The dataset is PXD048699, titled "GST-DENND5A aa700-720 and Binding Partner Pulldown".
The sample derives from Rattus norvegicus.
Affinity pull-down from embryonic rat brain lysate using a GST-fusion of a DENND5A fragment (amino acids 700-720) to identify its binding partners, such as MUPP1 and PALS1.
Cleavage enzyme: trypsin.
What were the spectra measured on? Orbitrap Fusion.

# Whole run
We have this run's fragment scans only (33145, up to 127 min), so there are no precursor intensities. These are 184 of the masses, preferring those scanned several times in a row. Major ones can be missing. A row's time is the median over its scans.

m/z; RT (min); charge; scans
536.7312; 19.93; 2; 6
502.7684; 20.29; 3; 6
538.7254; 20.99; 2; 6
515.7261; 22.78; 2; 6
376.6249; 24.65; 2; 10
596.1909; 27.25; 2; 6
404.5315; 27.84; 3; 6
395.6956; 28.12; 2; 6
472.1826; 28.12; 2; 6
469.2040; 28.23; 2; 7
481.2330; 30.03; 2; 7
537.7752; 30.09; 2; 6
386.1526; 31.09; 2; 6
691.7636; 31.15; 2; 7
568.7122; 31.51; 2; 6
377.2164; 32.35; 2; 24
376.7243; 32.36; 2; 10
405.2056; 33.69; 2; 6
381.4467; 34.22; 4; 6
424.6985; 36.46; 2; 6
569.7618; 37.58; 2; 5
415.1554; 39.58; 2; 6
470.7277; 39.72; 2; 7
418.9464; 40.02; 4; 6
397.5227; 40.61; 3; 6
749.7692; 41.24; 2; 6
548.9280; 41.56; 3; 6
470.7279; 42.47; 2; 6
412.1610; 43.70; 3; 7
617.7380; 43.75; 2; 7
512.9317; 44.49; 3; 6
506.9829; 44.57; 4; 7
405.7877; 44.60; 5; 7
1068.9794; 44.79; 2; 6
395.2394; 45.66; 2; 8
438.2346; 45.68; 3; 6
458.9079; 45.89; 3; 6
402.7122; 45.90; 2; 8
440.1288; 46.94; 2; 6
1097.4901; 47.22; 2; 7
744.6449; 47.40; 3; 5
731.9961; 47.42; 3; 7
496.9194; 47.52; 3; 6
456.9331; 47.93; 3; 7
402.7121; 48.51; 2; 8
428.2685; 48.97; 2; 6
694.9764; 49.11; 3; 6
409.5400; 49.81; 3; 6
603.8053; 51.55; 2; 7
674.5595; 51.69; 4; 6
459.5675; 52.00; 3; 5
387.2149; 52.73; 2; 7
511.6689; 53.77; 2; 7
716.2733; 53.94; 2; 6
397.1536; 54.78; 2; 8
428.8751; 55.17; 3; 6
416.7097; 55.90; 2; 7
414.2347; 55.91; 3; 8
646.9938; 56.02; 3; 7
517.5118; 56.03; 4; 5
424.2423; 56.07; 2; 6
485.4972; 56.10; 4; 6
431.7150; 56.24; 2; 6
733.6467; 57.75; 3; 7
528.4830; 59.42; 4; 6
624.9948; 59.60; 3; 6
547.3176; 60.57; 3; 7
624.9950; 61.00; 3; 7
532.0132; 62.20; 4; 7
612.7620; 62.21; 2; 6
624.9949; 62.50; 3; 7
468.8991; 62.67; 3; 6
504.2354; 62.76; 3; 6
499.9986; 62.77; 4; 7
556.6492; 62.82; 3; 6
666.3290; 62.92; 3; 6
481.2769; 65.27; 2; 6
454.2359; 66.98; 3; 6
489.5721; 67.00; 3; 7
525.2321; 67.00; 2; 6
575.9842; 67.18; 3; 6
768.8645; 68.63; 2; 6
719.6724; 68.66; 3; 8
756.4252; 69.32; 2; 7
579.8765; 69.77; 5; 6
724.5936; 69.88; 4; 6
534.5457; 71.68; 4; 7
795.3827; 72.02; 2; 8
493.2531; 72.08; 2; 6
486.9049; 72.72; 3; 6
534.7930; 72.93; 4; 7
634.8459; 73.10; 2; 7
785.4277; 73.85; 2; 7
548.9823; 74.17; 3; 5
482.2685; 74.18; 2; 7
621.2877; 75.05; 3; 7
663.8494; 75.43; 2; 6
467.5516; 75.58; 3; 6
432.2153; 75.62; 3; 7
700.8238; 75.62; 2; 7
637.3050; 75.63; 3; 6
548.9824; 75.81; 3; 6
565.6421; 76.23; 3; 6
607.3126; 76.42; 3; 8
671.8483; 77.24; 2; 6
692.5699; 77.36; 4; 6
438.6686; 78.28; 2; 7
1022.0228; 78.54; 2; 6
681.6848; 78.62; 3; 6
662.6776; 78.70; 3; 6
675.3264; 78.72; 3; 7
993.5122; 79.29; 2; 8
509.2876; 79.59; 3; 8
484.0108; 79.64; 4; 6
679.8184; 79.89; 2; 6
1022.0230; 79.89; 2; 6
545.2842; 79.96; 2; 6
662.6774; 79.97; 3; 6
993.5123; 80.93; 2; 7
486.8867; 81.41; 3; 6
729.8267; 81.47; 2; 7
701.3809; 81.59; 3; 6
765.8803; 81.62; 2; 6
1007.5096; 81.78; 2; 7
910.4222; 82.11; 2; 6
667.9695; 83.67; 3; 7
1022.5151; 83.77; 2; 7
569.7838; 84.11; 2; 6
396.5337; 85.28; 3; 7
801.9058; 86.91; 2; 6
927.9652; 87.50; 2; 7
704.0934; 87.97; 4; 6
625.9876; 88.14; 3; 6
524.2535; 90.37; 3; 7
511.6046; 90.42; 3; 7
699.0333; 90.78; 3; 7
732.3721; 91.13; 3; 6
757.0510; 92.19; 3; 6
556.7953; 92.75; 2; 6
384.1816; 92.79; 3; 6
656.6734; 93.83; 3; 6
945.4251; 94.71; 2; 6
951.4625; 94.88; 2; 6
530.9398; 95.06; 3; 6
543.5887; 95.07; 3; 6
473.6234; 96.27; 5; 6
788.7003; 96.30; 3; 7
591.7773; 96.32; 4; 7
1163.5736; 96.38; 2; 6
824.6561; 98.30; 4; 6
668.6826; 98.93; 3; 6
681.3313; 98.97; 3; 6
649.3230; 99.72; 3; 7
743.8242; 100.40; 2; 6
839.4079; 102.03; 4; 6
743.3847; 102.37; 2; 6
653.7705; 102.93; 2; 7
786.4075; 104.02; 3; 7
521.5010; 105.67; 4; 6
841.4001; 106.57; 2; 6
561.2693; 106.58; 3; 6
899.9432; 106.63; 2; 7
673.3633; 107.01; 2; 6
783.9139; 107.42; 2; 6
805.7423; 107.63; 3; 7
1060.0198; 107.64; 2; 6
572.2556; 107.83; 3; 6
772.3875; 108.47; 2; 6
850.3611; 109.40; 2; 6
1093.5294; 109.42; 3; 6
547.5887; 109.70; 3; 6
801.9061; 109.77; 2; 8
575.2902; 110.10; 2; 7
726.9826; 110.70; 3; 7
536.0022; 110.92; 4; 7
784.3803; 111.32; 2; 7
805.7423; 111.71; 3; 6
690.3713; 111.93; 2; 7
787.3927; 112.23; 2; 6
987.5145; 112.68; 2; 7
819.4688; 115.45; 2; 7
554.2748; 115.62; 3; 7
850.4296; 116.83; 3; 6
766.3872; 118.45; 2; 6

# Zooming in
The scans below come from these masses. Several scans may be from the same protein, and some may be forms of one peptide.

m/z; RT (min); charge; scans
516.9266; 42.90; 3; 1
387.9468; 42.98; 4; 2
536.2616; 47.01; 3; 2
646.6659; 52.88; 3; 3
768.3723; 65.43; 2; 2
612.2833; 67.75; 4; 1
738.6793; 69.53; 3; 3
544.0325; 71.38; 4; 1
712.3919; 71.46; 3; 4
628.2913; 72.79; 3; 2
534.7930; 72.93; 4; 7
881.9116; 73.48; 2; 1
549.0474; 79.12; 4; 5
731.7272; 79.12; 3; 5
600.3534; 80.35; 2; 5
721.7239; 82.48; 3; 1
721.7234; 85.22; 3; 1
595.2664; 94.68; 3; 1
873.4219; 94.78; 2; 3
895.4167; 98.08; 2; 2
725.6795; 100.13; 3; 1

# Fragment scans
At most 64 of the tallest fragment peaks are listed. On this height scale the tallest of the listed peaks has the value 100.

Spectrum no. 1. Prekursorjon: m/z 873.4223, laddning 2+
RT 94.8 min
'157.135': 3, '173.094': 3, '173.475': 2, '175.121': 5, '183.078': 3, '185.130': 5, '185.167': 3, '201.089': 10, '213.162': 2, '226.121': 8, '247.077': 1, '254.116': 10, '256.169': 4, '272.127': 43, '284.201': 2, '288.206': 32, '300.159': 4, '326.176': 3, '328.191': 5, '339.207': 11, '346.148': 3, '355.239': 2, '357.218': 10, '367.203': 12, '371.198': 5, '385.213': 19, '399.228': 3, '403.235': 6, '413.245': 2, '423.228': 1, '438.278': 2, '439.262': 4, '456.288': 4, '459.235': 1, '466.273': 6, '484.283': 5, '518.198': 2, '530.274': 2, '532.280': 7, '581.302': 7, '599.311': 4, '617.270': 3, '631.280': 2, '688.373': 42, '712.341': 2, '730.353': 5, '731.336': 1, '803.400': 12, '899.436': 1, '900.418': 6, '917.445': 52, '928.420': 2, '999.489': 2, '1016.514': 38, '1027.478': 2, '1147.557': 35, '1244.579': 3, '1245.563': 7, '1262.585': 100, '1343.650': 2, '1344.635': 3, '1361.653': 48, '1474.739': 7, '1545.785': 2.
Putative peptide: EAALVDMVNDGVEDLR
Assignment confidence: 99%
Source protein: Glutathione S-transferase P (Gstp1, P04906)
Peak annotations:
'157.135': 3 internal AL-CO, '173.094': 3 a2, '173.475': 2 unassigned, '175.121': 5 y1, '183.078': 3 b2-H2O, '185.130': 5 internal AL, '185.167': 3 internal LV-CO, '201.089': 10 b2, '213.162': 2 internal LV, '226.121': 8 unassigned, '247.077': 1 internal DM, '254.116': 10 b3-H2O, '256.169': 4 internal AAL, '272.127': 43 b3, '284.201': 2 internal ALV, '288.206': 32 y2, '300.159': 4 unassigned, '326.176': 3 unassigned, '328.191': 5 internal LVD, '339.207': 11 unassigned, '346.148': 3 internal VDM, '355.239': 2 internal AALV, '357.218': 10 a4, '367.203': 12 b4-H2O, '371.198': 5 unassigned, '385.213': 19 b4, '399.228': 3 internal ALVD, '403.235': 6 y3, '413.245': 2 unassigned, '423.228': 1 unassigned, '438.278': 2 unassigned, '439.262': 4 unassigned, '456.288': 4 a5, '459.235': 1 internal LVDM, '466.273': 6 b5-H2O, '484.283': 5 b5, '518.198': 2 unassigned, '530.274': 2 unassigned, '532.280': 7 y4, '581.302': 7 b6-H2O, '599.311': 4 b6, '617.270': 3 unassigned, '631.280': 2 unassigned, '688.373': 42 y6, '712.341': 2 b7-H2O, '730.353': 5 b7, '731.336': 1 unassigned, '803.400': 12 y7, '899.436': 1 y8-H2O, '900.418': 6 y8-NH3, '917.445': 52 y8, '928.420': 2 unassigned, '999.489': 2 y9-NH3, '1016.514': 38 y9, '1027.478': 2 unassigned, '1147.557': 35 y10, '1244.579': 3 y11-H2O, '1245.563': 7 y11-NH3, '1262.585': 100 y11, '1343.650': 2 y12-H2O, '1344.635': 3 y12-NH3, '1361.653': 48 y12, '1474.739': 7 y13, '1545.785': 2 y14.

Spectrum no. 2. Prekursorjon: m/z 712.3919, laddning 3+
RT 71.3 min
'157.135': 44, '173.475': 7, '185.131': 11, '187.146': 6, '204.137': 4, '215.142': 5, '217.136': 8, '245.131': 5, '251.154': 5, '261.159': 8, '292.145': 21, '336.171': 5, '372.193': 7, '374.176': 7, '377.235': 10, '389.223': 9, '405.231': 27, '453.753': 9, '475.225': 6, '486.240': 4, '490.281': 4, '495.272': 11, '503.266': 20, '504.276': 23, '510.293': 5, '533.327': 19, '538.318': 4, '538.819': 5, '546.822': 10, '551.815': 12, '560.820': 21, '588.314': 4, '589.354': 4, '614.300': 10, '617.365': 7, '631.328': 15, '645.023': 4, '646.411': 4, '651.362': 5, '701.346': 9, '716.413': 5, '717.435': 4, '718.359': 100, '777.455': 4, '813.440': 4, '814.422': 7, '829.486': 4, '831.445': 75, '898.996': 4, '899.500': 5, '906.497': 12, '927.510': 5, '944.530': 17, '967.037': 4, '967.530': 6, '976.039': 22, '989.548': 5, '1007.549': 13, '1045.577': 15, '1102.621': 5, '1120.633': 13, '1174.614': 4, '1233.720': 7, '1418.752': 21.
Putative peptide: ALPGHLKPFETLLSQNQGGK
Assignment confidence: 99%
Source protein: Glutathione S-transferase P (Gstp1, P04906)
Peak annotations:
'157.135': 44 a2, '173.475': 7 unassigned, '185.131': 11 b2, '187.146': 6 internal TL-CO, '204.137': 4 y2, '215.142': 5 internal TL, '217.136': 8 internal PF-CO, '245.131': 5 internal PF, '251.154': 5 internal HL, '261.159': 8 y3, '292.145': 21 internal PGH, '336.171': 5 unassigned, '372.193': 7 y4-NH3, '374.176': 7 internal PFE, '377.235': 10 unassigned, '389.223': 9 y4, '405.231': 27 internal LPGH, '453.753': 9 unassigned, '475.225': 6 internal PFET, '486.240': 4 y5-NH3, '490.281': 4 unassigned, '495.272': 11 unassigned, '503.266': 20 y5, '504.276': 23 unassigned, '510.293': 5 unassigned, '533.327': 19 internal PGHLK, '538.318': 4 unassigned, '538.819': 5 unassigned, '546.822': 10 unassigned, '551.815': 12 unassigned, '560.820': 21 unassigned, '588.314': 4 internal PFETL, '589.354': 4 b6, '614.300': 10 y6-NH3, '617.365': 7 unassigned, '631.328': 15 y6, '645.023': 4 unassigned, '646.411': 4 unassigned, '651.362': 5 unassigned, '701.346': 9 unassigned, '716.413': 5 unassigned, '717.435': 4 unassigned, '718.359': 100 y7, '777.455': 4 unassigned, '813.440': 4 y8-H2O, '814.422': 7 y8-NH3, '829.486': 4 unassigned, '831.445': 75 y8, '898.996': 4 y16^2+, '899.500': 5 y16^2+ isotope, '906.497': 12 unassigned, '927.510': 5 y17^2+, '944.530': 17 y9, '967.037': 4 y18-H2O^2+, '967.530': 6 y18-NH3^2+, '976.039': 22 y18^2+, '989.548': 5 unassigned, '1007.549': 13 unassigned, '1045.577': 15 y10, '1102.621': 5 unassigned, '1120.633': 13 unassigned, '1174.614': 4 y11, '1233.720': 7 unassigned, '1418.752': 21 y13.

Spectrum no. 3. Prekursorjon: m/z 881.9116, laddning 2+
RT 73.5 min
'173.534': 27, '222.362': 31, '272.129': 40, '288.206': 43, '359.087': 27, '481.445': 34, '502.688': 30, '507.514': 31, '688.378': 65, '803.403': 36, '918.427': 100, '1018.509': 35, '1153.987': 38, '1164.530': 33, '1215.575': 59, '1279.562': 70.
Relative to scan 1, the neutral mass is about 16.98 Da heavier. The peaks in common include that scan's b3, y2, y6 and y7. Moved by the same mass: that scan's y10 to 1164.53, y11 to 1279.56.
Putative peptide: EAALVDM(+15.99)VN(+0.98)DGVEDLR
Assignment confidence: 90%
Source protein: Glutathione S-transferase P (Gstp1, P04906)
Peak annotations:
'173.534': 27 unassigned, '222.362': 31 unassigned, '272.129': 40 b3, '288.206': 43 y2, '359.087': 27 unassigned, '481.445': 34 unassigned, '502.688': 30 unassigned, '507.514': 31 unassigned, '688.378': 65 y6, '803.403': 36 y7, '918.427': 100 y8, '1018.509': 35 unassigned, '1153.987': 38 unassigned, '1164.530': 33 y10, '1215.575': 59 unassigned, '1279.562': 70 y11.

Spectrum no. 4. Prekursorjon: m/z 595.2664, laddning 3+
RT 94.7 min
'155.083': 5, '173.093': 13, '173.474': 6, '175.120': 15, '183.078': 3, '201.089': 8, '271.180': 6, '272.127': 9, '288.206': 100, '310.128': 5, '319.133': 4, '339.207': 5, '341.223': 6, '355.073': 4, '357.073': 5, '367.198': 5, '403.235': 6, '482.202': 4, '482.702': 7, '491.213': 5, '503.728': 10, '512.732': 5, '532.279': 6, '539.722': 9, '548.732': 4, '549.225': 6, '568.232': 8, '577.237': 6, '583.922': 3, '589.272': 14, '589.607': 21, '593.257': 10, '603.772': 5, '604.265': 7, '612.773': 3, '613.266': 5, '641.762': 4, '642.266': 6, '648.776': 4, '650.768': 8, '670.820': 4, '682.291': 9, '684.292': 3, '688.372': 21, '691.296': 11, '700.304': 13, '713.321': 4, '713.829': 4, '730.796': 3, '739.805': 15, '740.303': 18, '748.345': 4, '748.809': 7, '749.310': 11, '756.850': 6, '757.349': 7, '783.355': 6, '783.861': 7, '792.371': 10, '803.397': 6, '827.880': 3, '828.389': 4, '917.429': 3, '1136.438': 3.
Relative to scan 1, the neutral mass is about 37.95 Da heavier. Recurring here: scan 1's b3, y1, y2, y3, y4, y6, y7 and y8.
Putative peptide: EAALVDMVNDGVEDLR + a calcium ion in place of two protons (+37.947 Da) (site open)
Assignment confidence: 90%
Source protein: Glutathione S-transferase P (Gstp1, P04906)
Peak annotations:
'155.083': 5 unassigned, '173.093': 13 a2, '173.474': 6 unassigned, '175.120': 15 y1, '183.078': 3 b2-H2O, '201.089': 8 b2, '271.180': 6 y2-NH3, '272.127': 9 b3, '288.206': 100 y2, '310.128': 5 unassigned, '319.133': 4 unassigned, '339.207': 5 unassigned, '341.223': 6 unassigned, '355.073': 4 unassigned, '357.073': 5 unassigned, '367.198': 5 b4-H2O, '403.235': 6 y3, '482.202': 4 unassigned, '482.702': 7 unassigned, '491.213': 5 unassigned, '503.728': 10 unassigned, '512.732': 5 unassigned, '532.279': 6 y4, '539.722': 9 unassigned, '548.732': 4 unassigned, '549.225': 6 unassigned, '568.232': 8 unassigned, '577.237': 6 unassigned, '583.922': 3 unassigned, '589.272': 14 p-H2O^3+, '589.607': 21 p-NH3^3+, '593.257': 10 unassigned, '603.772': 5 unassigned, '604.265': 7 unassigned, '612.773': 3 unassigned, '613.266': 5 unassigned, '641.762': 4 y11-H2O^2+, '642.266': 6 y11-H2O^2+ isotope, '648.776': 4 unassigned, '650.768': 8 y11^2+, '670.820': 4 unassigned, '682.291': 9 unassigned, '684.292': 3 unassigned, '688.372': 21 y6, '691.296': 11 y12-H2O^2+, '700.304': 13 y12^2+, '713.321': 4 unassigned, '713.829': 4 unassigned, '730.796': 3 unassigned, '739.805': 15 unassigned, '740.303': 18 unassigned, '748.345': 4 unassigned, '748.809': 7 unassigned, '749.310': 11 unassigned, '756.850': 6 y13^2+, '757.349': 7 y13^2+ isotope, '783.355': 6 y14-H2O^2+, '783.861': 7 y14-NH3^2+, '792.371': 10 y14^2+, '803.397': 6 y7, '827.880': 3 y15^2+, '828.389': 4 unassigned, '917.429': 3 y8, '1136.438': 3 b11-NH3.

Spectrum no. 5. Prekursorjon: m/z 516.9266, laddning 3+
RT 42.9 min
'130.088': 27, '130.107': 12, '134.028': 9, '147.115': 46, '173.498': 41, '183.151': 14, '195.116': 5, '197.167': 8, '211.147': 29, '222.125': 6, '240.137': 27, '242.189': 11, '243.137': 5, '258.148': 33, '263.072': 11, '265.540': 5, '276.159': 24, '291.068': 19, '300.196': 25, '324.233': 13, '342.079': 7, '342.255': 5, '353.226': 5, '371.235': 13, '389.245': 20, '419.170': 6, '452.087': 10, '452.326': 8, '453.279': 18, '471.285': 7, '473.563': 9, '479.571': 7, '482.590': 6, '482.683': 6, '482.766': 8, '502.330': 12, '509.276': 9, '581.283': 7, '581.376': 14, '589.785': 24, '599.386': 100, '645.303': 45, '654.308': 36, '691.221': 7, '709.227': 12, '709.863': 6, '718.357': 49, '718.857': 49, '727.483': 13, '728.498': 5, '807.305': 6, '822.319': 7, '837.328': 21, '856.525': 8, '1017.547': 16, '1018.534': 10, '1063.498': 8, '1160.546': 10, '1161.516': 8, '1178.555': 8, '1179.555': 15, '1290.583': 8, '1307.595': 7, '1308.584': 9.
Putative peptide: LKEC(+58.01)C(+58.01)EKPLLEK
Assignment confidence: 99%
Peak annotations:
'130.088': 27 y1-NH3, '130.107': 12 unassigned, '134.028': 9 unassigned, '147.115': 46 y1, '173.498': 41 unassigned, '183.151': 14 internal PL-CO, '195.116': 5 unassigned, '197.167': 8 unassigned, '211.147': 29 internal PL, '222.125': 6 unassigned, '240.137': 27 unassigned, '242.189': 11 b2, '243.137': 5 internal LE, '258.148': 33 y2-H2O, '263.072': 11 internal EC(+58.01)-CO, '265.540': 5 unassigned, '276.159': 24 y2, '291.068': 19 internal EC(+58.01), '300.196': 25 y5^2+, '324.233': 13 internal PLL, '342.079': 7 unassigned, '342.255': 5 unassigned, '353.226': 5 b3-H2O, '371.235': 13 b3, '389.245': 20 y3, '419.170': 6 unassigned, '452.087': 10 internal EC(+58.01)C(+58.01), '452.326': 8 internal KPLL, '453.279': 18 internal PLLE, '471.285': 7 unassigned, '473.563': 9 unassigned, '479.571': 7 unassigned, '482.590': 6 unassigned, '482.683': 6 unassigned, '482.766': 8 unassigned, '502.330': 12 y4, '509.276': 9 y8^2+, '581.283': 7 unassigned, '581.376': 14 y5-H2O, '589.785': 24 y9^2+, '599.386': 100 y5, '645.303': 45 y10-H2O^2+, '654.308': 36 y10^2+, '691.221': 7 unassigned, '709.227': 12 unassigned, '709.863': 6 unassigned, '718.357': 49 y11^2+, '718.857': 49 y11^2+ isotope, '727.483': 13 y6, '728.498': 5 unassigned, '807.305': 6 unassigned, '822.319': 7 b6, '837.328': 21 unassigned, '856.525': 8 y7, '1017.547': 16 y8, '1018.534': 10 unassigned, '1063.498': 8 unassigned, '1160.546': 10 b9, '1161.516': 8 unassigned, '1178.555': 8 y9, '1179.555': 15 unassigned, '1290.583': 8 y10-NH3, '1307.595': 7 y10, '1308.584': 9 unassigned.

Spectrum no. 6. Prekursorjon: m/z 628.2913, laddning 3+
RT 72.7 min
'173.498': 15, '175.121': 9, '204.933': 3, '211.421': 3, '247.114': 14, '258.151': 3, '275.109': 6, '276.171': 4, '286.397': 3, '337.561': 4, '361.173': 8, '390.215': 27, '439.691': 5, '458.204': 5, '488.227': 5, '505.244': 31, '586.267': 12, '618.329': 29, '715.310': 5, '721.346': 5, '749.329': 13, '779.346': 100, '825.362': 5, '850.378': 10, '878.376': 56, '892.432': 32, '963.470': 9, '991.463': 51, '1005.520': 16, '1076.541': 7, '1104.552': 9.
Putative peptide: ADRDQYELLC(+58.01)LDNTR
Assignment confidence: 99%
Peak annotations:
'173.498': 15 unassigned, '175.121': 9 y1, '204.933': 3 unassigned, '211.421': 3 unassigned, '247.114': 14 internal LC(+58.01)-CO, '258.151': 3 unassigned, '275.109': 6 internal LC(+58.01), '276.171': 4 y2, '286.397': 3 unassigned, '337.561': 4 unassigned, '361.173': 8 unassigned, '390.215': 27 y3, '439.691': 5 b7^2+, '458.204': 5 b4, '488.227': 5 unassigned, '505.244': 31 y4, '586.267': 12 b5, '618.329': 29 y5, '715.310': 5 unassigned, '721.346': 5 unassigned, '749.329': 13 b6, '779.346': 100 y6, '825.362': 5 unassigned, '850.378': 10 a7, '878.376': 56 b7, '892.432': 32 y7, '963.470': 9 a8, '991.463': 51 b8, '1005.520': 16 y8, '1076.541': 7 unassigned, '1104.552': 9 b9.

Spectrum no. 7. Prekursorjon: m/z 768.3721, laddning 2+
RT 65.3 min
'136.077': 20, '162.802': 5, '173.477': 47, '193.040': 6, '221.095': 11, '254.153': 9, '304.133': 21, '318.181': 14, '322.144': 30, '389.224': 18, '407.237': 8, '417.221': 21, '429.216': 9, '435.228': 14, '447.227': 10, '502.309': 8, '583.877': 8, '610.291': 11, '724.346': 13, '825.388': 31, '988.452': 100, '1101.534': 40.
Putative peptide: YGTLIYTNYENGK
Assignment confidence: 99%
Source protein: Glutathione S-transferase P (Gstp1, P04906)
Peak annotations:
'136.077': 20 imm Y, '162.802': 5 unassigned, '173.477': 47 unassigned, '193.040': 6 unassigned, '221.095': 11 b2, '254.153': 9 unassigned, '304.133': 21 b3-H2O, '318.181': 14 y3, '322.144': 30 b3, '389.224': 18 unassigned, '407.237': 8 a4, '417.221': 21 b4-H2O, '429.216': 9 y4-H2O, '435.228': 14 b4, '447.227': 10 y4, '502.309': 8 unassigned, '583.877': 8 unassigned, '610.291': 11 y5, '724.346': 13 unassigned, '825.388': 31 y7, '988.452': 100 y8, '1101.534': 40 y9.

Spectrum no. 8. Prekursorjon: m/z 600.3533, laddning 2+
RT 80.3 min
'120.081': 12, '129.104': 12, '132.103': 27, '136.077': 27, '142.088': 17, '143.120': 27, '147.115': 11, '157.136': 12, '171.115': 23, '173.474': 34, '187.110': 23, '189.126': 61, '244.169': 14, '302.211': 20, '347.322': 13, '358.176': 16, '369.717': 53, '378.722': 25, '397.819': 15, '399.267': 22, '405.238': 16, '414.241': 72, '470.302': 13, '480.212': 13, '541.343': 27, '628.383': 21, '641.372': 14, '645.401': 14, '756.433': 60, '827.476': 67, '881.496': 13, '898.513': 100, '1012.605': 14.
Putative peptide: K(+58.01)LVAASQAALGL
Assignment confidence: 70%
Peak annotations:
'120.081': 12 unassigned, '129.104': 12 unassigned, '132.103': 27 y1, '136.077': 27 unassigned, '142.088': 17 unassigned, '143.120': 27 unassigned, '147.115': 11 unassigned, '157.136': 12 unassigned, '171.115': 23 y2-H2O, '173.474': 34 unassigned, '187.110': 23 unassigned, '189.126': 61 y2, '244.169': 14 unassigned, '302.211': 20 y3, '347.322': 13 unassigned, '358.176': 16 internal AASQ, '369.717': 53 b7-H2O^2+, '378.722': 25 b7^2+, '397.819': 15 unassigned, '399.267': 22 b3, '405.238': 16 b8-H2O^2+, '414.241': 72 b8^2+, '470.302': 13 b4, '480.212': 13 unassigned, '541.343': 27 b5, '628.383': 21 b6, '641.372': 14 y7-H2O, '645.401': 14 unassigned, '756.433': 60 b7, '827.476': 67 b8, '881.496': 13 b9-NH3, '898.513': 100 b9, '1012.605': 14 unassigned.

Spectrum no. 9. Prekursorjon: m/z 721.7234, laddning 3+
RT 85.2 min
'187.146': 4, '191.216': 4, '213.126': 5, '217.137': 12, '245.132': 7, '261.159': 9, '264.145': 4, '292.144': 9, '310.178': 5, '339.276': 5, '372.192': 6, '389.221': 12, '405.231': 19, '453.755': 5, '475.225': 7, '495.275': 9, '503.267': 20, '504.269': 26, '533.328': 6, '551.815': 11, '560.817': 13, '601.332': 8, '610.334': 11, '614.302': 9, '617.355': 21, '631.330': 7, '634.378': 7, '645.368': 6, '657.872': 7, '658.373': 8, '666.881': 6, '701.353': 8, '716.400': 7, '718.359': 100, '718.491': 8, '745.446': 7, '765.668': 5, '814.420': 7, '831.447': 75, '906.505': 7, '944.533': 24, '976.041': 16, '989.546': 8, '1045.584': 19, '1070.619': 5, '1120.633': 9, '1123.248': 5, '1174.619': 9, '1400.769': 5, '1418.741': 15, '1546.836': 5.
Relative to scan 2, this peptide measures about 27.99 Da heavier. Recurring here: that scan's y6, y7, y8, y9, y10, y11, y13 and y18^2+. Shifted by that mass: scan 2's b2 to 213.13, b6 to 617.36.
Putative peptide: (+27.99)-ALPGHLKPFETLLSQNQGGK
Assignment confidence: 85%
Source protein: Glutathione S-transferase P (Gstp1, P04906)
Peak annotations:
'187.146': 4 unassigned, '191.216': 4 unassigned, '213.126': 5 b2, '217.137': 12 internal PF-CO, '245.132': 7 internal PF, '261.159': 9 y3, '264.145': 4 unassigned, '292.144': 9 internal PGH, '310.178': 5 b3, '339.276': 5 unassigned, '372.192': 6 y4-NH3, '389.221': 12 y4, '405.231': 19 internal LPGH, '453.755': 5 unassigned, '475.225': 7 internal PFET, '495.275': 9 b9^2+, '503.267': 20 y5, '504.269': 26 b5, '533.328': 6 internal PGHLK, '551.815': 11 unassigned, '560.817': 13 unassigned, '601.332': 8 b11-H2O^2+, '610.334': 11 b11^2+, '614.302': 9 y6-NH3, '617.355': 21 b6, '631.330': 7 y6, '634.378': 7 unassigned, '645.368': 6 unassigned, '657.872': 7 b12-H2O^2+, '658.373': 8 b12-NH3^2+, '666.881': 6 b12^2+, '701.353': 8 y13-NH3^2+, '716.400': 7 unassigned, '718.359': 100 y7, '718.491': 8 unassigned, '745.446': 7 b7, '765.668': 5 unassigned, '814.420': 7 y8-NH3, '831.447': 75 y8, '906.505': 7 unassigned, '944.533': 24 y9, '976.041': 16 y18^2+, '989.546': 8 b9, '1045.584': 19 y10, '1070.619': 5 unassigned, '1120.633': 9 unassigned, '1123.248': 5 unassigned, '1174.619': 9 y11, '1400.769': 5 unassigned, '1418.741': 15 y13, '1546.836': 5 y14.

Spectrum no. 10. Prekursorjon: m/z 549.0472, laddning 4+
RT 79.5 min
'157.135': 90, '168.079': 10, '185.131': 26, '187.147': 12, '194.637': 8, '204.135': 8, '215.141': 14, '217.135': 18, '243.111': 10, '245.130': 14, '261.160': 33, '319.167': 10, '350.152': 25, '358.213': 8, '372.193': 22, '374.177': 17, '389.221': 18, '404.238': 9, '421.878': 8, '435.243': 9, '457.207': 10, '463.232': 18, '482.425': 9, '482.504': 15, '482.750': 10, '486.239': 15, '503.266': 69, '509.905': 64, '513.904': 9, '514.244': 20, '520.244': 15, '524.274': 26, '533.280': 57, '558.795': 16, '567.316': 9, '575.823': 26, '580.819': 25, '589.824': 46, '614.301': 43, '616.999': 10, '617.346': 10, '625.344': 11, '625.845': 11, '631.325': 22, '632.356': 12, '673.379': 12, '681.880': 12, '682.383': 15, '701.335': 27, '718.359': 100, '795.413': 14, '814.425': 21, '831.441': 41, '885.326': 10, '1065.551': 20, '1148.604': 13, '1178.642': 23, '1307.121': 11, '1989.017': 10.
Against scan 2, this peptide measures about 58.01 Da heavier. The peaks in common include that scan's b2, y2, y3, y4, y5, y6, y7 and y8.
Putative peptide: ALPGHLK(+58.01)PFETLLSQNQGGK
Assignment confidence: 65%
Source protein: Glutathione S-transferase P (Gstp1, P04906), if the peptide is right
Peak annotations:
'157.135': 90 a2, '168.079': 10 unassigned, '185.131': 26 b2, '187.147': 12 internal TL-CO, '194.637': 8 unassigned, '204.135': 8 y2, '215.141': 14 internal TL, '217.135': 18 internal PF-CO, '243.111': 10 internal QN, '245.130': 14 internal PF, '261.160': 33 y3, '319.167': 10 unassigned, '350.152': 25 unassigned, '358.213': 8 unassigned, '372.193': 22 y4-NH3, '374.177': 17 internal PFE, '389.221': 18 y4, '404.238': 9 unassigned, '421.878': 8 unassigned, '435.243': 9 unassigned, '457.207': 10 unassigned, '463.232': 18 unassigned, '482.425': 9 unassigned, '482.504': 15 unassigned, '482.750': 10 unassigned, '486.239': 15 y5-NH3, '503.266': 69 y5, '509.905': 64 unassigned, '513.904': 9 unassigned, '514.244': 20 unassigned, '520.244': 15 unassigned, '524.274': 26 unassigned, '533.280': 57 unassigned, '558.795': 16 unassigned, '567.316': 9 unassigned, '575.823': 26 unassigned, '580.819': 25 unassigned, '589.824': 46 unassigned, '614.301': 43 y6-NH3, '616.999': 10 unassigned, '617.346': 10 unassigned, '625.344': 11 b11^2+, '625.845': 11 b11^2+ isotope, '631.325': 22 y6, '632.356': 12 unassigned, '673.379': 12 b12-NH3^2+, '681.880': 12 b12^2+, '682.383': 15 b12^2+ isotope, '701.335': 27 y7-NH3, '718.359': 100 y7, '795.413': 14 unassigned, '814.425': 21 y8-NH3, '831.441': 41 y8, '885.326': 10 unassigned, '1065.551': 20 unassigned, '1148.604': 13 unassigned, '1178.642': 23 unassigned, '1307.121': 11 unassigned, '1989.017': 10 unassigned.

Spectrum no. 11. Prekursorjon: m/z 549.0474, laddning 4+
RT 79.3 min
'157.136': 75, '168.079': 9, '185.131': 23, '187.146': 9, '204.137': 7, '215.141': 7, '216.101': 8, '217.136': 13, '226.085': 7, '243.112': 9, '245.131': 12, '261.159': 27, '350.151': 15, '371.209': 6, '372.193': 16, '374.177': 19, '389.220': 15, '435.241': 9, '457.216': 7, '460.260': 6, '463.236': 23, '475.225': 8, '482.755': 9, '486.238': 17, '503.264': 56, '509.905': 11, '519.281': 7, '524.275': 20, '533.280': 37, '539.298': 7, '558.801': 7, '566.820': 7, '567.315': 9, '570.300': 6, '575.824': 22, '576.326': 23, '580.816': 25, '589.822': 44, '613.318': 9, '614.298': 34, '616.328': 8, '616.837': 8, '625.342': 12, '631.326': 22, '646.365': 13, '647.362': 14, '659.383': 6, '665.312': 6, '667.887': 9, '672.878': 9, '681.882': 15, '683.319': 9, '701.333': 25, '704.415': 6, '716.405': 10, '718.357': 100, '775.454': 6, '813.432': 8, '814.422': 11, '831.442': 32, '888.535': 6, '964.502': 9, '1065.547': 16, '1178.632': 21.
Putative peptide: ALPGHLK(+58.01)PFETLLSQNQGGK
Assignment confidence: 35%
Source protein: Glutathione S-transferase P (Gstp1, P04906), if the peptide is right
Peak annotations:
'157.136': 75 a2, '168.079': 9 unassigned, '185.131': 23 b2, '187.146': 9 internal TL-CO, '204.137': 7 y2, '215.141': 7 internal TL, '216.101': 8 internal SQ, '217.136': 13 internal PF-CO, '226.085': 7 unassigned, '243.112': 9 internal QN, '245.131': 12 internal PF, '261.159': 27 y3, '350.151': 15 unassigned, '371.209': 6 y4-H2O, '372.193': 16 y4-NH3, '374.177': 19 internal PFE, '389.220': 15 y4, '435.241': 9 unassigned, '457.216': 7 unassigned, '460.260': 6 unassigned, '463.236': 23 unassigned, '475.225': 8 internal PFET, '482.755': 9 unassigned, '486.238': 17 y5-NH3, '503.264': 56 y5, '509.905': 11 unassigned, '519.281': 7 unassigned, '524.275': 20 unassigned, '533.280': 37 unassigned, '539.298': 7 unassigned, '558.801': 7 unassigned, '566.820': 7 unassigned, '567.315': 9 unassigned, '570.300': 6 unassigned, '575.824': 22 unassigned, '576.326': 23 unassigned, '580.816': 25 unassigned, '589.822': 44 unassigned, '613.318': 9 unassigned, '614.298': 34 y6-NH3, '616.328': 8 unassigned, '616.837': 8 unassigned, '625.342': 12 b11^2+, '631.326': 22 y6, '646.365': 13 unassigned, '647.362': 14 unassigned, '659.383': 6 unassigned, '665.312': 6 unassigned, '667.887': 9 unassigned, '672.878': 9 b12-H2O^2+, '681.882': 15 b12^2+, '683.319': 9 unassigned, '701.333': 25 y7-NH3, '704.415': 6 unassigned, '716.405': 10 unassigned, '718.357': 100 y7, '775.454': 6 b7, '813.432': 8 y8-H2O, '814.422': 11 y8-NH3, '831.442': 32 y8, '888.535': 6 unassigned, '964.502': 9 unassigned, '1065.547': 16 unassigned, '1178.632': 21 unassigned.

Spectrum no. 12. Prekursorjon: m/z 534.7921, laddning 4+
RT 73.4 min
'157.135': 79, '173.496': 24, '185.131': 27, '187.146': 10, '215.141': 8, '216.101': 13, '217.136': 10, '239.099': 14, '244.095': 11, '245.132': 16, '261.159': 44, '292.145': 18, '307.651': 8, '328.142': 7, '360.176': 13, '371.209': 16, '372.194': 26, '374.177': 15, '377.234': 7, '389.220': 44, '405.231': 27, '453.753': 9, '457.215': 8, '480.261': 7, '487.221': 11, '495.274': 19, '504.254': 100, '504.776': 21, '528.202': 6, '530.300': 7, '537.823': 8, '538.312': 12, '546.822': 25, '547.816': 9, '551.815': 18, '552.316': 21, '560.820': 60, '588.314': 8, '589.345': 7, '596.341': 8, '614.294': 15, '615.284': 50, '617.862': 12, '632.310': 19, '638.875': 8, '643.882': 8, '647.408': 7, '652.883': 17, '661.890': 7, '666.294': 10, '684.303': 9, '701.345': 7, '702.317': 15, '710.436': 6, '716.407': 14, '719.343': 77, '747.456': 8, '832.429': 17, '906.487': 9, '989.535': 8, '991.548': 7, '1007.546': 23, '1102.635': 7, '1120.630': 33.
Against scan 2, the neutral mass is about 0.99 Da heavier. Recurring here: that scan's b2, y3 and y4. Shifted by that mass: scan 2's y5 to 504.25, y6 to 632.31, y7 to 719.34, y8 to 832.43.
Putative peptide: ALPGHLKPFETLLSQN(+0.98)QGGK
Assignment confidence: 90%
Source protein: Glutathione S-transferase P (Gstp1, P04906)
Peak annotations:
'157.135': 79 a2, '173.496': 24 unassigned, '185.131': 27 b2, '187.146': 10 unassigned, '215.141': 8 unassigned, '216.101': 13 unassigned, '217.136': 10 unassigned, '239.099': 14 unassigned, '244.095': 11 unassigned, '245.132': 16 unassigned, '261.159': 44 y3, '292.145': 18 internal PGH, '307.651': 8 unassigned, '328.142': 7 unassigned, '360.176': 13 y7^2+, '371.209': 16 y4-H2O, '372.194': 26 y4-NH3, '374.177': 15 internal PFE, '377.234': 7 unassigned, '389.220': 44 y4, '405.231': 27 internal LPGH, '453.753': 9 unassigned, '457.215': 8 unassigned, '480.261': 7 unassigned, '487.221': 11 y5-NH3, '495.274': 19 unassigned, '504.254': 100 y5, '504.776': 21 unassigned, '528.202': 6 unassigned, '530.300': 7 p-H2O^4+, '537.823': 8 unassigned, '538.312': 12 unassigned, '546.822': 25 unassigned, '547.816': 9 unassigned, '551.815': 18 unassigned, '552.316': 21 unassigned, '560.820': 60 unassigned, '588.314': 8 y11^2+, '589.345': 7 unassigned, '596.341': 8 b11^2+, '614.294': 15 unassigned, '615.284': 50 y6-NH3, '617.862': 12 unassigned, '632.310': 19 y6, '638.875': 8 unassigned, '643.882': 8 b12-H2O^2+, '647.408': 7 unassigned, '652.883': 17 b12^2+, '661.890': 7 unassigned, '666.294': 10 unassigned, '684.303': 9 unassigned, '701.345': 7 unassigned, '702.317': 15 y7-NH3, '710.436': 6 unassigned, '716.407': 14 unassigned, '719.343': 77 y7, '747.456': 8 unassigned, '832.429': 17 y8, '906.487': 9 unassigned, '989.535': 8 unassigned, '991.548': 7 unassigned, '1007.546': 23 unassigned, '1102.635': 7 unassigned, '1120.630': 33 unassigned.

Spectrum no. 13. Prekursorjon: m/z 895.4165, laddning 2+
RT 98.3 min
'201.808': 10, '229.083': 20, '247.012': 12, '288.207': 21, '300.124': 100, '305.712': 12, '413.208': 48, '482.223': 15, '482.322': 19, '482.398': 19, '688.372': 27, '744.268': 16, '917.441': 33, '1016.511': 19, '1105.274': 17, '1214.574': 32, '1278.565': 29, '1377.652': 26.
Compared with scan 1, this peptide measures about 43.99 Da heavier. Shared peaks include scan 1's y2, y6, y8 and y9.
Putative peptide: (+27.99)-EAALVDM(+15.99)VNDGVEDLR
Assignment confidence: 90%
Source protein: Glutathione S-transferase P (Gstp1, P04906)
Peak annotations:
'201.808': 10 unassigned, '229.083': 20 b2, '247.012': 12 unassigned, '288.207': 21 y2, '300.124': 100 b3, '305.712': 12 unassigned, '413.208': 48 b4, '482.223': 15 unassigned, '482.322': 19 unassigned, '482.398': 19 unassigned, '688.372': 27 y6, '744.268': 16 unassigned, '917.441': 33 y8, '1016.511': 19 y9, '1105.274': 17 unassigned, '1214.574': 32 y11-CH4SO, '1278.565': 29 y11, '1377.652': 26 y12.

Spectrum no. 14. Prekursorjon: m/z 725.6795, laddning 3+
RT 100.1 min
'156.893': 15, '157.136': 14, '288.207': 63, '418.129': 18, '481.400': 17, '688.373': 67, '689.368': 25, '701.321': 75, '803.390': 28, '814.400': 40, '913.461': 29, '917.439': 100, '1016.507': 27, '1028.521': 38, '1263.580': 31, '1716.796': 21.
Putative peptide: DQK(+58.01)EAALVDMVNDGVEDLR
Assignment confidence: 35%
Source protein: Glutathione S-transferase P (Gstp1, P04906), if the peptide is right
Peak annotations:
'156.893': 15 unassigned, '157.136': 14 unassigned, '288.207': 63 y2, '418.129': 18 unassigned, '481.400': 17 unassigned, '688.373': 67 y6, '689.368': 25 unassigned, '701.321': 75 b6, '803.390': 28 y7, '814.400': 40 b7, '913.461': 29 b8, '917.439': 100 y8, '1016.507': 27 y9, '1028.521': 38 unassigned, '1263.580': 31 unassigned, '1716.796': 21 unassigned.

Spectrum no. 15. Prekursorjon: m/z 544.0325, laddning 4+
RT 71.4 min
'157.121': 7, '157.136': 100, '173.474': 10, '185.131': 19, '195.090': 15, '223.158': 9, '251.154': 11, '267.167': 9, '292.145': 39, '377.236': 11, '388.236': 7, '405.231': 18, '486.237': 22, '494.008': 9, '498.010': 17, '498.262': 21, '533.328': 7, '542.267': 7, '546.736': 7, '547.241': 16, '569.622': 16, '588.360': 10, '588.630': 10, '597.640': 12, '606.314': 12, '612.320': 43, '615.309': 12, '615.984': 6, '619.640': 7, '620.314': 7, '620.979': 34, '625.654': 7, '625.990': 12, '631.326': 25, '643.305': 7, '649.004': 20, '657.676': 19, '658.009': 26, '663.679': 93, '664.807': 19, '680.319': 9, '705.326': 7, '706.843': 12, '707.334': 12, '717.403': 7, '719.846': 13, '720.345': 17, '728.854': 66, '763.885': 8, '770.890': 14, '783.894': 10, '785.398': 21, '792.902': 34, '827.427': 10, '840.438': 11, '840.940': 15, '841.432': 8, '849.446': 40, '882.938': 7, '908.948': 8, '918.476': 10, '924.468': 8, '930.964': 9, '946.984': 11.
Putative peptide: ALPGHLKPFETLLSQNQGGK, carrying a calcium ion in place of two protons (+37.947 Da) at an undetermined site
Assignment confidence: 40%
Source protein: Glutathione S-transferase P (Gstp1, P04906), if the peptide is right
Peak annotations:
'157.121': 7 unassigned, '157.136': 100 a2, '173.474': 10 unassigned, '185.131': 19 b2, '195.090': 15 internal GH, '223.158': 9 internal HL-CO, '251.154': 11 internal HL, '267.167': 9 unassigned, '292.145': 39 internal PGH, '377.236': 11 unassigned, '388.236': 7 unassigned, '405.231': 18 internal LPGH, '486.237': 22 y5-NH3, '494.008': 9 unassigned, '498.010': 17 y18^4+, '498.262': 21 y18^4+ isotope, '533.328': 7 internal PGHLK, '542.267': 7 unassigned, '546.736': 7 unassigned, '547.241': 16 unassigned, '569.622': 16 unassigned, '588.360': 10 unassigned, '588.630': 10 unassigned, '597.640': 12 unassigned, '606.314': 12 b11-H2O^2+, '612.320': 43 y16^3+, '615.309': 12 b11^2+, '615.984': 6 unassigned, '619.640': 7 unassigned, '620.314': 7 unassigned, '620.979': 34 unassigned, '625.654': 7 unassigned, '625.990': 12 unassigned, '631.326': 25 y6, '643.305': 7 unassigned, '649.004': 20 unassigned, '657.676': 19 unassigned, '658.009': 26 unassigned, '663.679': 93 y18^3+, '664.807': 19 unassigned, '680.319': 9 unassigned, '705.326': 7 unassigned, '706.843': 12 unassigned, '707.334': 12 unassigned, '717.403': 7 unassigned, '719.846': 13 y13-H2O^2+, '720.345': 17 y13-NH3^2+, '728.854': 66 y13^2+, '763.885': 8 unassigned, '770.890': 14 unassigned, '783.894': 10 y14-H2O^2+, '785.398': 21 unassigned, '792.902': 34 y14^2+, '827.427': 10 b15-NH3^2+, '840.438': 11 y15-H2O^2+, '840.940': 15 y15-H2O^2+ isotope, '841.432': 8 unassigned, '849.446': 40 y15^2+, '882.938': 7 unassigned, '908.948': 8 unassigned, '918.476': 10 unassigned, '924.468': 8 unassigned, '930.964': 9 unassigned, '946.984': 11 unassigned.

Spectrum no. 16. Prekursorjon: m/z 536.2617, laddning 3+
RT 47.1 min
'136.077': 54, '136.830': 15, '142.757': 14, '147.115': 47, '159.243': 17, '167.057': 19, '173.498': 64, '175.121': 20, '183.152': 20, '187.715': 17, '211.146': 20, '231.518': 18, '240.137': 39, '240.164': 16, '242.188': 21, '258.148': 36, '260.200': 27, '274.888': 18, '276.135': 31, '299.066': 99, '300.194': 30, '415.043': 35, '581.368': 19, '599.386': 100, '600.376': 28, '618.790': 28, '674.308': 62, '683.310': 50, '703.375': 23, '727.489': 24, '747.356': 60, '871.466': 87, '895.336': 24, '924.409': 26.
Putative peptide: LKEC(+58.01)C(+58.01)EK(+58.01)PLLEK
Assignment confidence: 35%
Peak annotations:
'136.077': 54 unassigned, '136.830': 15 unassigned, '142.757': 14 unassigned, '147.115': 47 y1, '159.243': 17 unassigned, '167.057': 19 unassigned, '173.498': 64 unassigned, '175.121': 20 unassigned, '183.152': 20 unassigned, '187.715': 17 unassigned, '211.146': 20 unassigned, '231.518': 18 unassigned, '240.137': 39 unassigned, '240.164': 16 unassigned, '242.188': 21 b2, '258.148': 36 y2-H2O, '260.200': 27 unassigned, '274.888': 18 unassigned, '276.135': 31 unassigned, '299.066': 99 unassigned, '300.194': 30 y5^2+, '415.043': 35 unassigned, '581.368': 19 y5-H2O, '599.386': 100 y5, '600.376': 28 unassigned, '618.790': 28 y9^2+, '674.308': 62 y10-H2O^2+, '683.310': 50 y10^2+, '703.375': 23 unassigned, '727.489': 24 unassigned, '747.356': 60 y11^2+, '871.466': 87 unassigned, '895.336': 24 unassigned, '924.409': 26 unassigned.

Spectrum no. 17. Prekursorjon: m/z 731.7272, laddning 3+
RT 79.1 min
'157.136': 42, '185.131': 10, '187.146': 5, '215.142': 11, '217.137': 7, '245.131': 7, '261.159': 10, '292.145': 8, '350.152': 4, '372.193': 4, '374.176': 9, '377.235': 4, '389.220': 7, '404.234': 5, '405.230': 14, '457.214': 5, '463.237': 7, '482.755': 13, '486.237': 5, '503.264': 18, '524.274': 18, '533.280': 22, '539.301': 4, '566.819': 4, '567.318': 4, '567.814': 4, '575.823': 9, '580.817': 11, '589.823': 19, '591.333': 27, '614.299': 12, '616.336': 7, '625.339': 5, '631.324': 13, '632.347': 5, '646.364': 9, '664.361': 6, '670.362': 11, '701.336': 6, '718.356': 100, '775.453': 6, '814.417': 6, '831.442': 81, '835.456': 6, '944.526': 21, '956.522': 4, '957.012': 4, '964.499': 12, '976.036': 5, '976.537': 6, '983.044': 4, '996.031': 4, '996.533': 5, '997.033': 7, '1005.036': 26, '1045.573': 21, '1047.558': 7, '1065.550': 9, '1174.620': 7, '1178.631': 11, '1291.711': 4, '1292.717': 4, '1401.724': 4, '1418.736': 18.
Relative to scan 2, this peptide measures about 58.01 Da heavier. Shared peaks include that scan's y5, y6, y7, y8, y9, y10, y11 and y13. Moved by the same mass, divided by the ion's charge: scan 2's y18^2+ to 1005.04.
Putative peptide: ALPGHLK(+58.01)PFETLLSQNQGGK
Assignment confidence: 70%
Source protein: Glutathione S-transferase P (Gstp1, P04906), if the peptide is right
Peak annotations:
'157.136': 42 a2, '185.131': 10 b2, '187.146': 5 internal TL-CO, '215.142': 11 internal TL, '217.137': 7 internal PF-CO, '245.131': 7 internal PF, '261.159': 10 y3, '292.145': 8 internal PGH, '350.152': 4 unassigned, '372.193': 4 y4-NH3, '374.176': 9 internal PFE, '377.235': 4 unassigned, '389.220': 7 y4, '404.234': 5 unassigned, '405.230': 14 internal LPGH, '457.214': 5 unassigned, '463.237': 7 unassigned, '482.755': 13 unassigned, '486.237': 5 y5-NH3, '503.264': 18 y5, '524.274': 18 unassigned, '533.280': 22 unassigned, '539.301': 4 unassigned, '566.819': 4 unassigned, '567.318': 4 unassigned, '567.814': 4 unassigned, '575.823': 9 unassigned, '580.817': 11 unassigned, '589.823': 19 unassigned, '591.333': 27 internal PGHLK(+58.01), '614.299': 12 y6-NH3, '616.336': 7 b11-H2O^2+, '625.339': 5 b11^2+, '631.324': 13 y6, '632.347': 5 unassigned, '646.364': 9 unassigned, '664.361': 6 unassigned, '670.362': 11 y18^3+, '701.336': 6 y7-NH3, '718.356': 100 y7, '775.453': 6 b7, '814.417': 6 y8-NH3, '831.442': 81 y8, '835.456': 6 unassigned, '944.526': 21 y9, '956.522': 4 unassigned, '957.012': 4 unassigned, '964.499': 12 unassigned, '976.036': 5 unassigned, '976.537': 6 unassigned, '983.044': 4 unassigned, '996.031': 4 y18-H2O^2+, '996.533': 5 y18-NH3^2+, '997.033': 7 y18-NH3^2+ isotope, '1005.036': 26 y18^2+, '1045.573': 21 y10, '1047.558': 7 unassigned, '1065.550': 9 unassigned, '1174.620': 7 y11, '1178.631': 11 unassigned, '1291.711': 4 unassigned, '1292.717': 4 unassigned, '1401.724': 4 y13-NH3, '1418.736': 18 y13.

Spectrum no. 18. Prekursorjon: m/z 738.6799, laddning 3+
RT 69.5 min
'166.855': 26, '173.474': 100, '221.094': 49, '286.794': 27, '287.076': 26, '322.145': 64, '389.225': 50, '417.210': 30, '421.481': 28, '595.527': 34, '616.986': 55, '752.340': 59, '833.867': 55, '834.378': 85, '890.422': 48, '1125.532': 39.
Putative peptide: YGTLIYTNYENGK(+58.01)DDYVK
Assignment confidence: 30%
Source protein: Glutathione S-transferase P (Gstp1, P04906), if the peptide is right
Peak annotations:
'166.855': 26 unassigned, '173.474': 100 unassigned, '221.094': 49 b2, '286.794': 27 unassigned, '287.076': 26 unassigned, '322.145': 64 b3, '389.225': 50 unassigned, '417.210': 30 b4-H2O, '421.481': 28 unassigned, '595.527': 34 unassigned, '616.986': 55 unassigned, '752.340': 59 y12^2+, '833.867': 55 y13^2+, '834.378': 85 unassigned, '890.422': 48 y14^2+, '1125.532': 39 y9.

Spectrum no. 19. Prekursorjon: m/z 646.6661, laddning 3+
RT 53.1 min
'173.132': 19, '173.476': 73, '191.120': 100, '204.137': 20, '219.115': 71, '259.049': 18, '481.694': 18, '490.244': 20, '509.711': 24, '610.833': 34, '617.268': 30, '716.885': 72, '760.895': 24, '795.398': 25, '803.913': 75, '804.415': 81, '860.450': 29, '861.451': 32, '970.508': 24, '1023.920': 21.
Putative peptide: AFLSSPDHLNRPINGN(+0.98)GK
Assignment confidence: 55%
Next best: AFLSSPDHLNRPIN(+0.98)GNGK - 25%; AFLSSPDHLN(+0.98)RPINGNGK - 5%
The fragments leave the site open.
Source protein: Glutathione S-transferase P (Gstp1, P04906)
Peak annotations (best match):
'173.132': 19 unassigned, '173.476': 73 unassigned, '191.120': 100 a2, '204.137': 20 y2, '219.115': 71 b2, '259.049': 18 unassigned, '481.694': 18 unassigned, '490.244': 20 unassigned, '509.711': 24 unassigned, '610.833': 34 y11^2+, '617.268': 30 unassigned, '716.885': 72 y13^2+, '760.895': 24 unassigned, '795.398': 25 y15-NH3^2+, '803.913': 75 y15^2+, '804.415': 81 y15^2+ isotope, '860.450': 29 y16^2+, '861.451': 32 unassigned, '970.508': 24 y9, '1023.920': 21 unassigned.

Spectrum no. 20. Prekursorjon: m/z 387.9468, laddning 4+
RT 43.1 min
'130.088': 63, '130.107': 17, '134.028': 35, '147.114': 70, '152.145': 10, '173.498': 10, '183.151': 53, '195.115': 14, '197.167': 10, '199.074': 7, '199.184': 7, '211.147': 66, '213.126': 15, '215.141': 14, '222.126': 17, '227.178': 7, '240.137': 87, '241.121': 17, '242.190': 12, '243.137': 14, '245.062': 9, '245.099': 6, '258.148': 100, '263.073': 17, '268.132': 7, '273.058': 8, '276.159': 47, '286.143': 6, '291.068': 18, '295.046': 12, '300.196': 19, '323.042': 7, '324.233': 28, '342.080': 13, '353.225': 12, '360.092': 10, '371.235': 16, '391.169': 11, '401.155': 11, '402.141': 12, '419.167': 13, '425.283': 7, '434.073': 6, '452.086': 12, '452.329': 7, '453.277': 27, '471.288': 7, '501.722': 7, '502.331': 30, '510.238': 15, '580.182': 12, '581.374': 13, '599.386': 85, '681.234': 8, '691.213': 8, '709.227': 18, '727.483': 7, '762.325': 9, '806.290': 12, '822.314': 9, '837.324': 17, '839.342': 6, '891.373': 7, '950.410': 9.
The same neutral mass as scan 5, in a different charge state and at about the same time. Recurring here: scan 5's b3, b6, y1, y2, y4, y5, y5^2+ and y6.
Putative peptide: LKEC(+58.01)C(+58.01)EKPLLEK
Assignment confidence: 99%
Peak annotations:
'130.088': 63 y1-NH3, '130.107': 17 unassigned, '134.028': 35 unassigned, '147.114': 70 y1, '152.145': 10 unassigned, '173.498': 10 unassigned, '183.151': 53 unassigned, '195.115': 14 unassigned, '197.167': 10 unassigned, '199.074': 7 unassigned, '199.184': 7 unassigned, '211.147': 66 unassigned, '213.126': 15 unassigned, '215.141': 14 unassigned, '222.126': 17 unassigned, '227.178': 7 unassigned, '240.137': 87 unassigned, '241.121': 17 unassigned, '242.190': 12 b2, '243.137': 14 unassigned, '245.062': 9 unassigned, '245.099': 6 unassigned, '258.148': 100 y2-H2O, '263.073': 17 unassigned, '268.132': 7 unassigned, '273.058': 8 unassigned, '276.159': 47 y2, '286.143': 6 unassigned, '291.068': 18 unassigned, '295.046': 12 unassigned, '300.196': 19 y5^2+, '323.042': 7 unassigned, '324.233': 28 internal PLL, '342.080': 13 unassigned, '353.225': 12 b3-H2O, '360.092': 10 unassigned, '371.235': 16 b3, '391.169': 11 unassigned, '401.155': 11 internal KEC(+58.01)-H2O, '402.141': 12 unassigned, '419.167': 13 internal KEC(+58.01), '425.283': 7 unassigned, '434.073': 6 internal EC(+58.01)C(+58.01)-H2O, '452.086': 12 internal EC(+58.01)C(+58.01), '452.329': 7 internal KPLL, '453.277': 27 internal PLLE, '471.288': 7 unassigned, '501.722': 7 unassigned, '502.331': 30 y4, '510.238': 15 unassigned, '580.182': 12 internal KEC(+58.01)C(+58.01), '581.374': 13 y5-H2O, '599.386': 85 y5, '681.234': 8 unassigned, '691.213': 8 unassigned, '709.227': 18 unassigned, '727.483': 7 y6, '762.325': 9 unassigned, '806.290': 12 unassigned, '822.314': 9 b6, '837.324': 17 unassigned, '839.342': 6 unassigned, '891.373': 7 unassigned, '950.410': 9 b7.

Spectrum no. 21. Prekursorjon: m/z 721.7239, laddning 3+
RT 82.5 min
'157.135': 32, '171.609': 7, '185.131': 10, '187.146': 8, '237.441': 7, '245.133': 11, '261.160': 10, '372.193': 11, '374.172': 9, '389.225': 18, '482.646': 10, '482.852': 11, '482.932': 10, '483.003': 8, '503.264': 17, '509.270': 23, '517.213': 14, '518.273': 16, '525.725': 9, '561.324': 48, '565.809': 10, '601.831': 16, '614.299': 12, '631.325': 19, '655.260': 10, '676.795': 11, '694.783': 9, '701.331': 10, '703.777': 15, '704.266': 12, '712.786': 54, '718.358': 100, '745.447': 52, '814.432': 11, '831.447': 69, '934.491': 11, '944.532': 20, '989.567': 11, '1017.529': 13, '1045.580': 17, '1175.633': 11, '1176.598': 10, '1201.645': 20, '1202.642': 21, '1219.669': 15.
The same precursor as scan 9, but 3 min earlier. A modification may sit on another residue here, which would move the fragments between the two sites. The peaks in common include scan 9's b9, y3, y5, y6, y7, y8, y9 and y10.
Putative peptide: ALPGHLK(+27.99)PFETLLSQNQGGK
Assignment confidence: 90%
Source protein: Glutathione S-transferase P (Gstp1, P04906)
Peak annotations:
'157.135': 32 a2, '171.609': 7 unassigned, '185.131': 10 b2, '187.146': 8 unassigned, '237.441': 7 unassigned, '245.133': 11 internal PF, '261.160': 10 y3, '372.193': 11 y4-NH3, '374.172': 9 unassigned, '389.225': 18 unassigned, '482.646': 10 unassigned, '482.852': 11 unassigned, '482.932': 10 unassigned, '483.003': 8 unassigned, '503.264': 17 y5, '509.270': 23 unassigned, '517.213': 14 unassigned, '518.273': 16 unassigned, '525.725': 9 unassigned, '561.324': 48 internal PGHLK(+27.99), '565.809': 10 unassigned, '601.831': 16 unassigned, '614.299': 12 y6-NH3, '631.325': 19 y6, '655.260': 10 unassigned, '676.795': 11 unassigned, '694.783': 9 unassigned, '701.331': 10 y7-NH3, '703.777': 15 unassigned, '704.266': 12 unassigned, '712.786': 54 unassigned, '718.358': 100 y7, '745.447': 52 b7, '814.432': 11 unassigned, '831.447': 69 y8, '934.491': 11 unassigned, '944.532': 20 y9, '989.567': 11 b9, '1017.529': 13 unassigned, '1045.580': 17 y10, '1175.633': 11 unassigned, '1176.598': 10 unassigned, '1201.645': 20 b11-H2O, '1202.642': 21 b11-NH3, '1219.669': 15 b11.

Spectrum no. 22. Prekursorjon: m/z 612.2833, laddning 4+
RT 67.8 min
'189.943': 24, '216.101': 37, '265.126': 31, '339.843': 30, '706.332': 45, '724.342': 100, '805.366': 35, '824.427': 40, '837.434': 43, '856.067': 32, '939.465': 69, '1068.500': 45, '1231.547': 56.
Putative peptide: C(+58.01)KYGTLIYTNYEN(+0.98)GKDDYVK
Assignment confidence: 90%
Source protein: Glutathione S-transferase P (Gstp1, P04906)
Peak annotations:
'189.943': 24 unassigned, '216.101': 37 internal TN, '265.126': 31 unassigned, '339.843': 30 unassigned, '706.332': 45 b6-H2O, '724.342': 100 b6, '805.366': 35 y13^2+, '824.427': 40 y7, '837.434': 43 b7, '856.067': 32 unassigned, '939.465': 69 unassigned, '1068.500': 45 y9, '1231.547': 56 unassigned.

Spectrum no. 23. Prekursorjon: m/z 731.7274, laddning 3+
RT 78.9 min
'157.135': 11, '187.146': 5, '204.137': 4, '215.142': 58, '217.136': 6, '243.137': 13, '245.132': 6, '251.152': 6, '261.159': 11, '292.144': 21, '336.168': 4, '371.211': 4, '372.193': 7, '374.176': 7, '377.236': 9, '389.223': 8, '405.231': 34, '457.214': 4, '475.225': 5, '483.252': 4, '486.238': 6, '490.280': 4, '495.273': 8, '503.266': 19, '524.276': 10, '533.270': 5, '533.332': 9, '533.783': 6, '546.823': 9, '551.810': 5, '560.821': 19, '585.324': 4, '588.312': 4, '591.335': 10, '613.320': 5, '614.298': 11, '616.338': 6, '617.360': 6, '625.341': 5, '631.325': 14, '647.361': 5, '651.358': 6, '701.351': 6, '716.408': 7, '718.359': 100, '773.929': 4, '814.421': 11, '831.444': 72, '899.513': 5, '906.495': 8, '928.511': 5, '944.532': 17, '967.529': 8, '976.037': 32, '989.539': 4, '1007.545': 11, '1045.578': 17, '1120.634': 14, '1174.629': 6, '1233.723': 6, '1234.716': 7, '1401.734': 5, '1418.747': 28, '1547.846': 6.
Putative peptide: none found

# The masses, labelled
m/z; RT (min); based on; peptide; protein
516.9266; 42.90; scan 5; LKEC(+58.01)C(+58.01)EKPLLEK; -
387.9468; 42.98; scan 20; LKEC(+58.01)C(+58.01)EKPLLEK; -
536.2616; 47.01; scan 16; LKEC(+58.01)C(+58.01)EK(+58.01)PLLEK (only a guess); -
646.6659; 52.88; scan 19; AFLSSPDHLNRPINGN(+0.98)GK (site uncertain); Gstp1
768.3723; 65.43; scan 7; YGTLIYTNYENGK; Gstp1
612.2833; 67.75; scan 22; C(+58.01)KYGTLIYTNYEN(+0.98)GKDDYVK; Gstp1
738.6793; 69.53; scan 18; YGTLIYTNYENGK(+58.01)DDYVK (only a guess); Gstp1, if the peptide is right
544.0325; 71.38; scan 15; ALPGHLKPFETLLSQNQGGK with a calcium ion in place of two protons (+37.947 Da) (unlocalised) (only a guess); Gstp1, if the peptide is right
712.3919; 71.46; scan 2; ALPGHLKPFETLLSQNQGGK; Gstp1
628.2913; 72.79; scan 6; ADRDQYELLC(+58.01)LDNTR; -
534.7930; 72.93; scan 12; ALPGHLKPFETLLSQN(+0.98)QGGK; Gstp1
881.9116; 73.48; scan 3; EAALVDM(+15.99)VN(+0.98)DGVEDLR; Gstp1
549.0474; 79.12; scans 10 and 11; ALPGHLK(+58.01)PFETLLSQNQGGK (uncertain); Gstp1, if the peptide is right
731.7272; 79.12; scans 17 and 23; ALPGHLK(+58.01)PFETLLSQNQGGK (uncertain); Gstp1, if the peptide is right
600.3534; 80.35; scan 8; K(+58.01)LVAASQAALGL (uncertain); -
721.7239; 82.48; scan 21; ALPGHLK(+27.99)PFETLLSQNQGGK; Gstp1
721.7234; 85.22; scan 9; (+27.99)-ALPGHLKPFETLLSQNQGGK; Gstp1
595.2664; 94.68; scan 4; EAALVDMVNDGVEDLR with a calcium ion in place of two protons (+37.947 Da); the site is not settled; Gstp1
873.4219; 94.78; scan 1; EAALVDMVNDGVEDLR; Gstp1
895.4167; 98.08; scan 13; (+27.99)-EAALVDM(+15.99)VNDGVEDLR; Gstp1
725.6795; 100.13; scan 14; DQK(+58.01)EAALVDMVNDGVEDLR (only a guess); Gstp1, if the peptide is right

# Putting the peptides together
- Scans 1, 2, 3, 4, 7, 9, 12, 13, 19, 21 and 22: 5 peptides of Glutathione S-transferase P (Gstp1, P04906). These scans cover residues 86-141 and 192-209 of its 210 residues. Scans 10, 11, 14, 15, 17 and 18 may belong here too.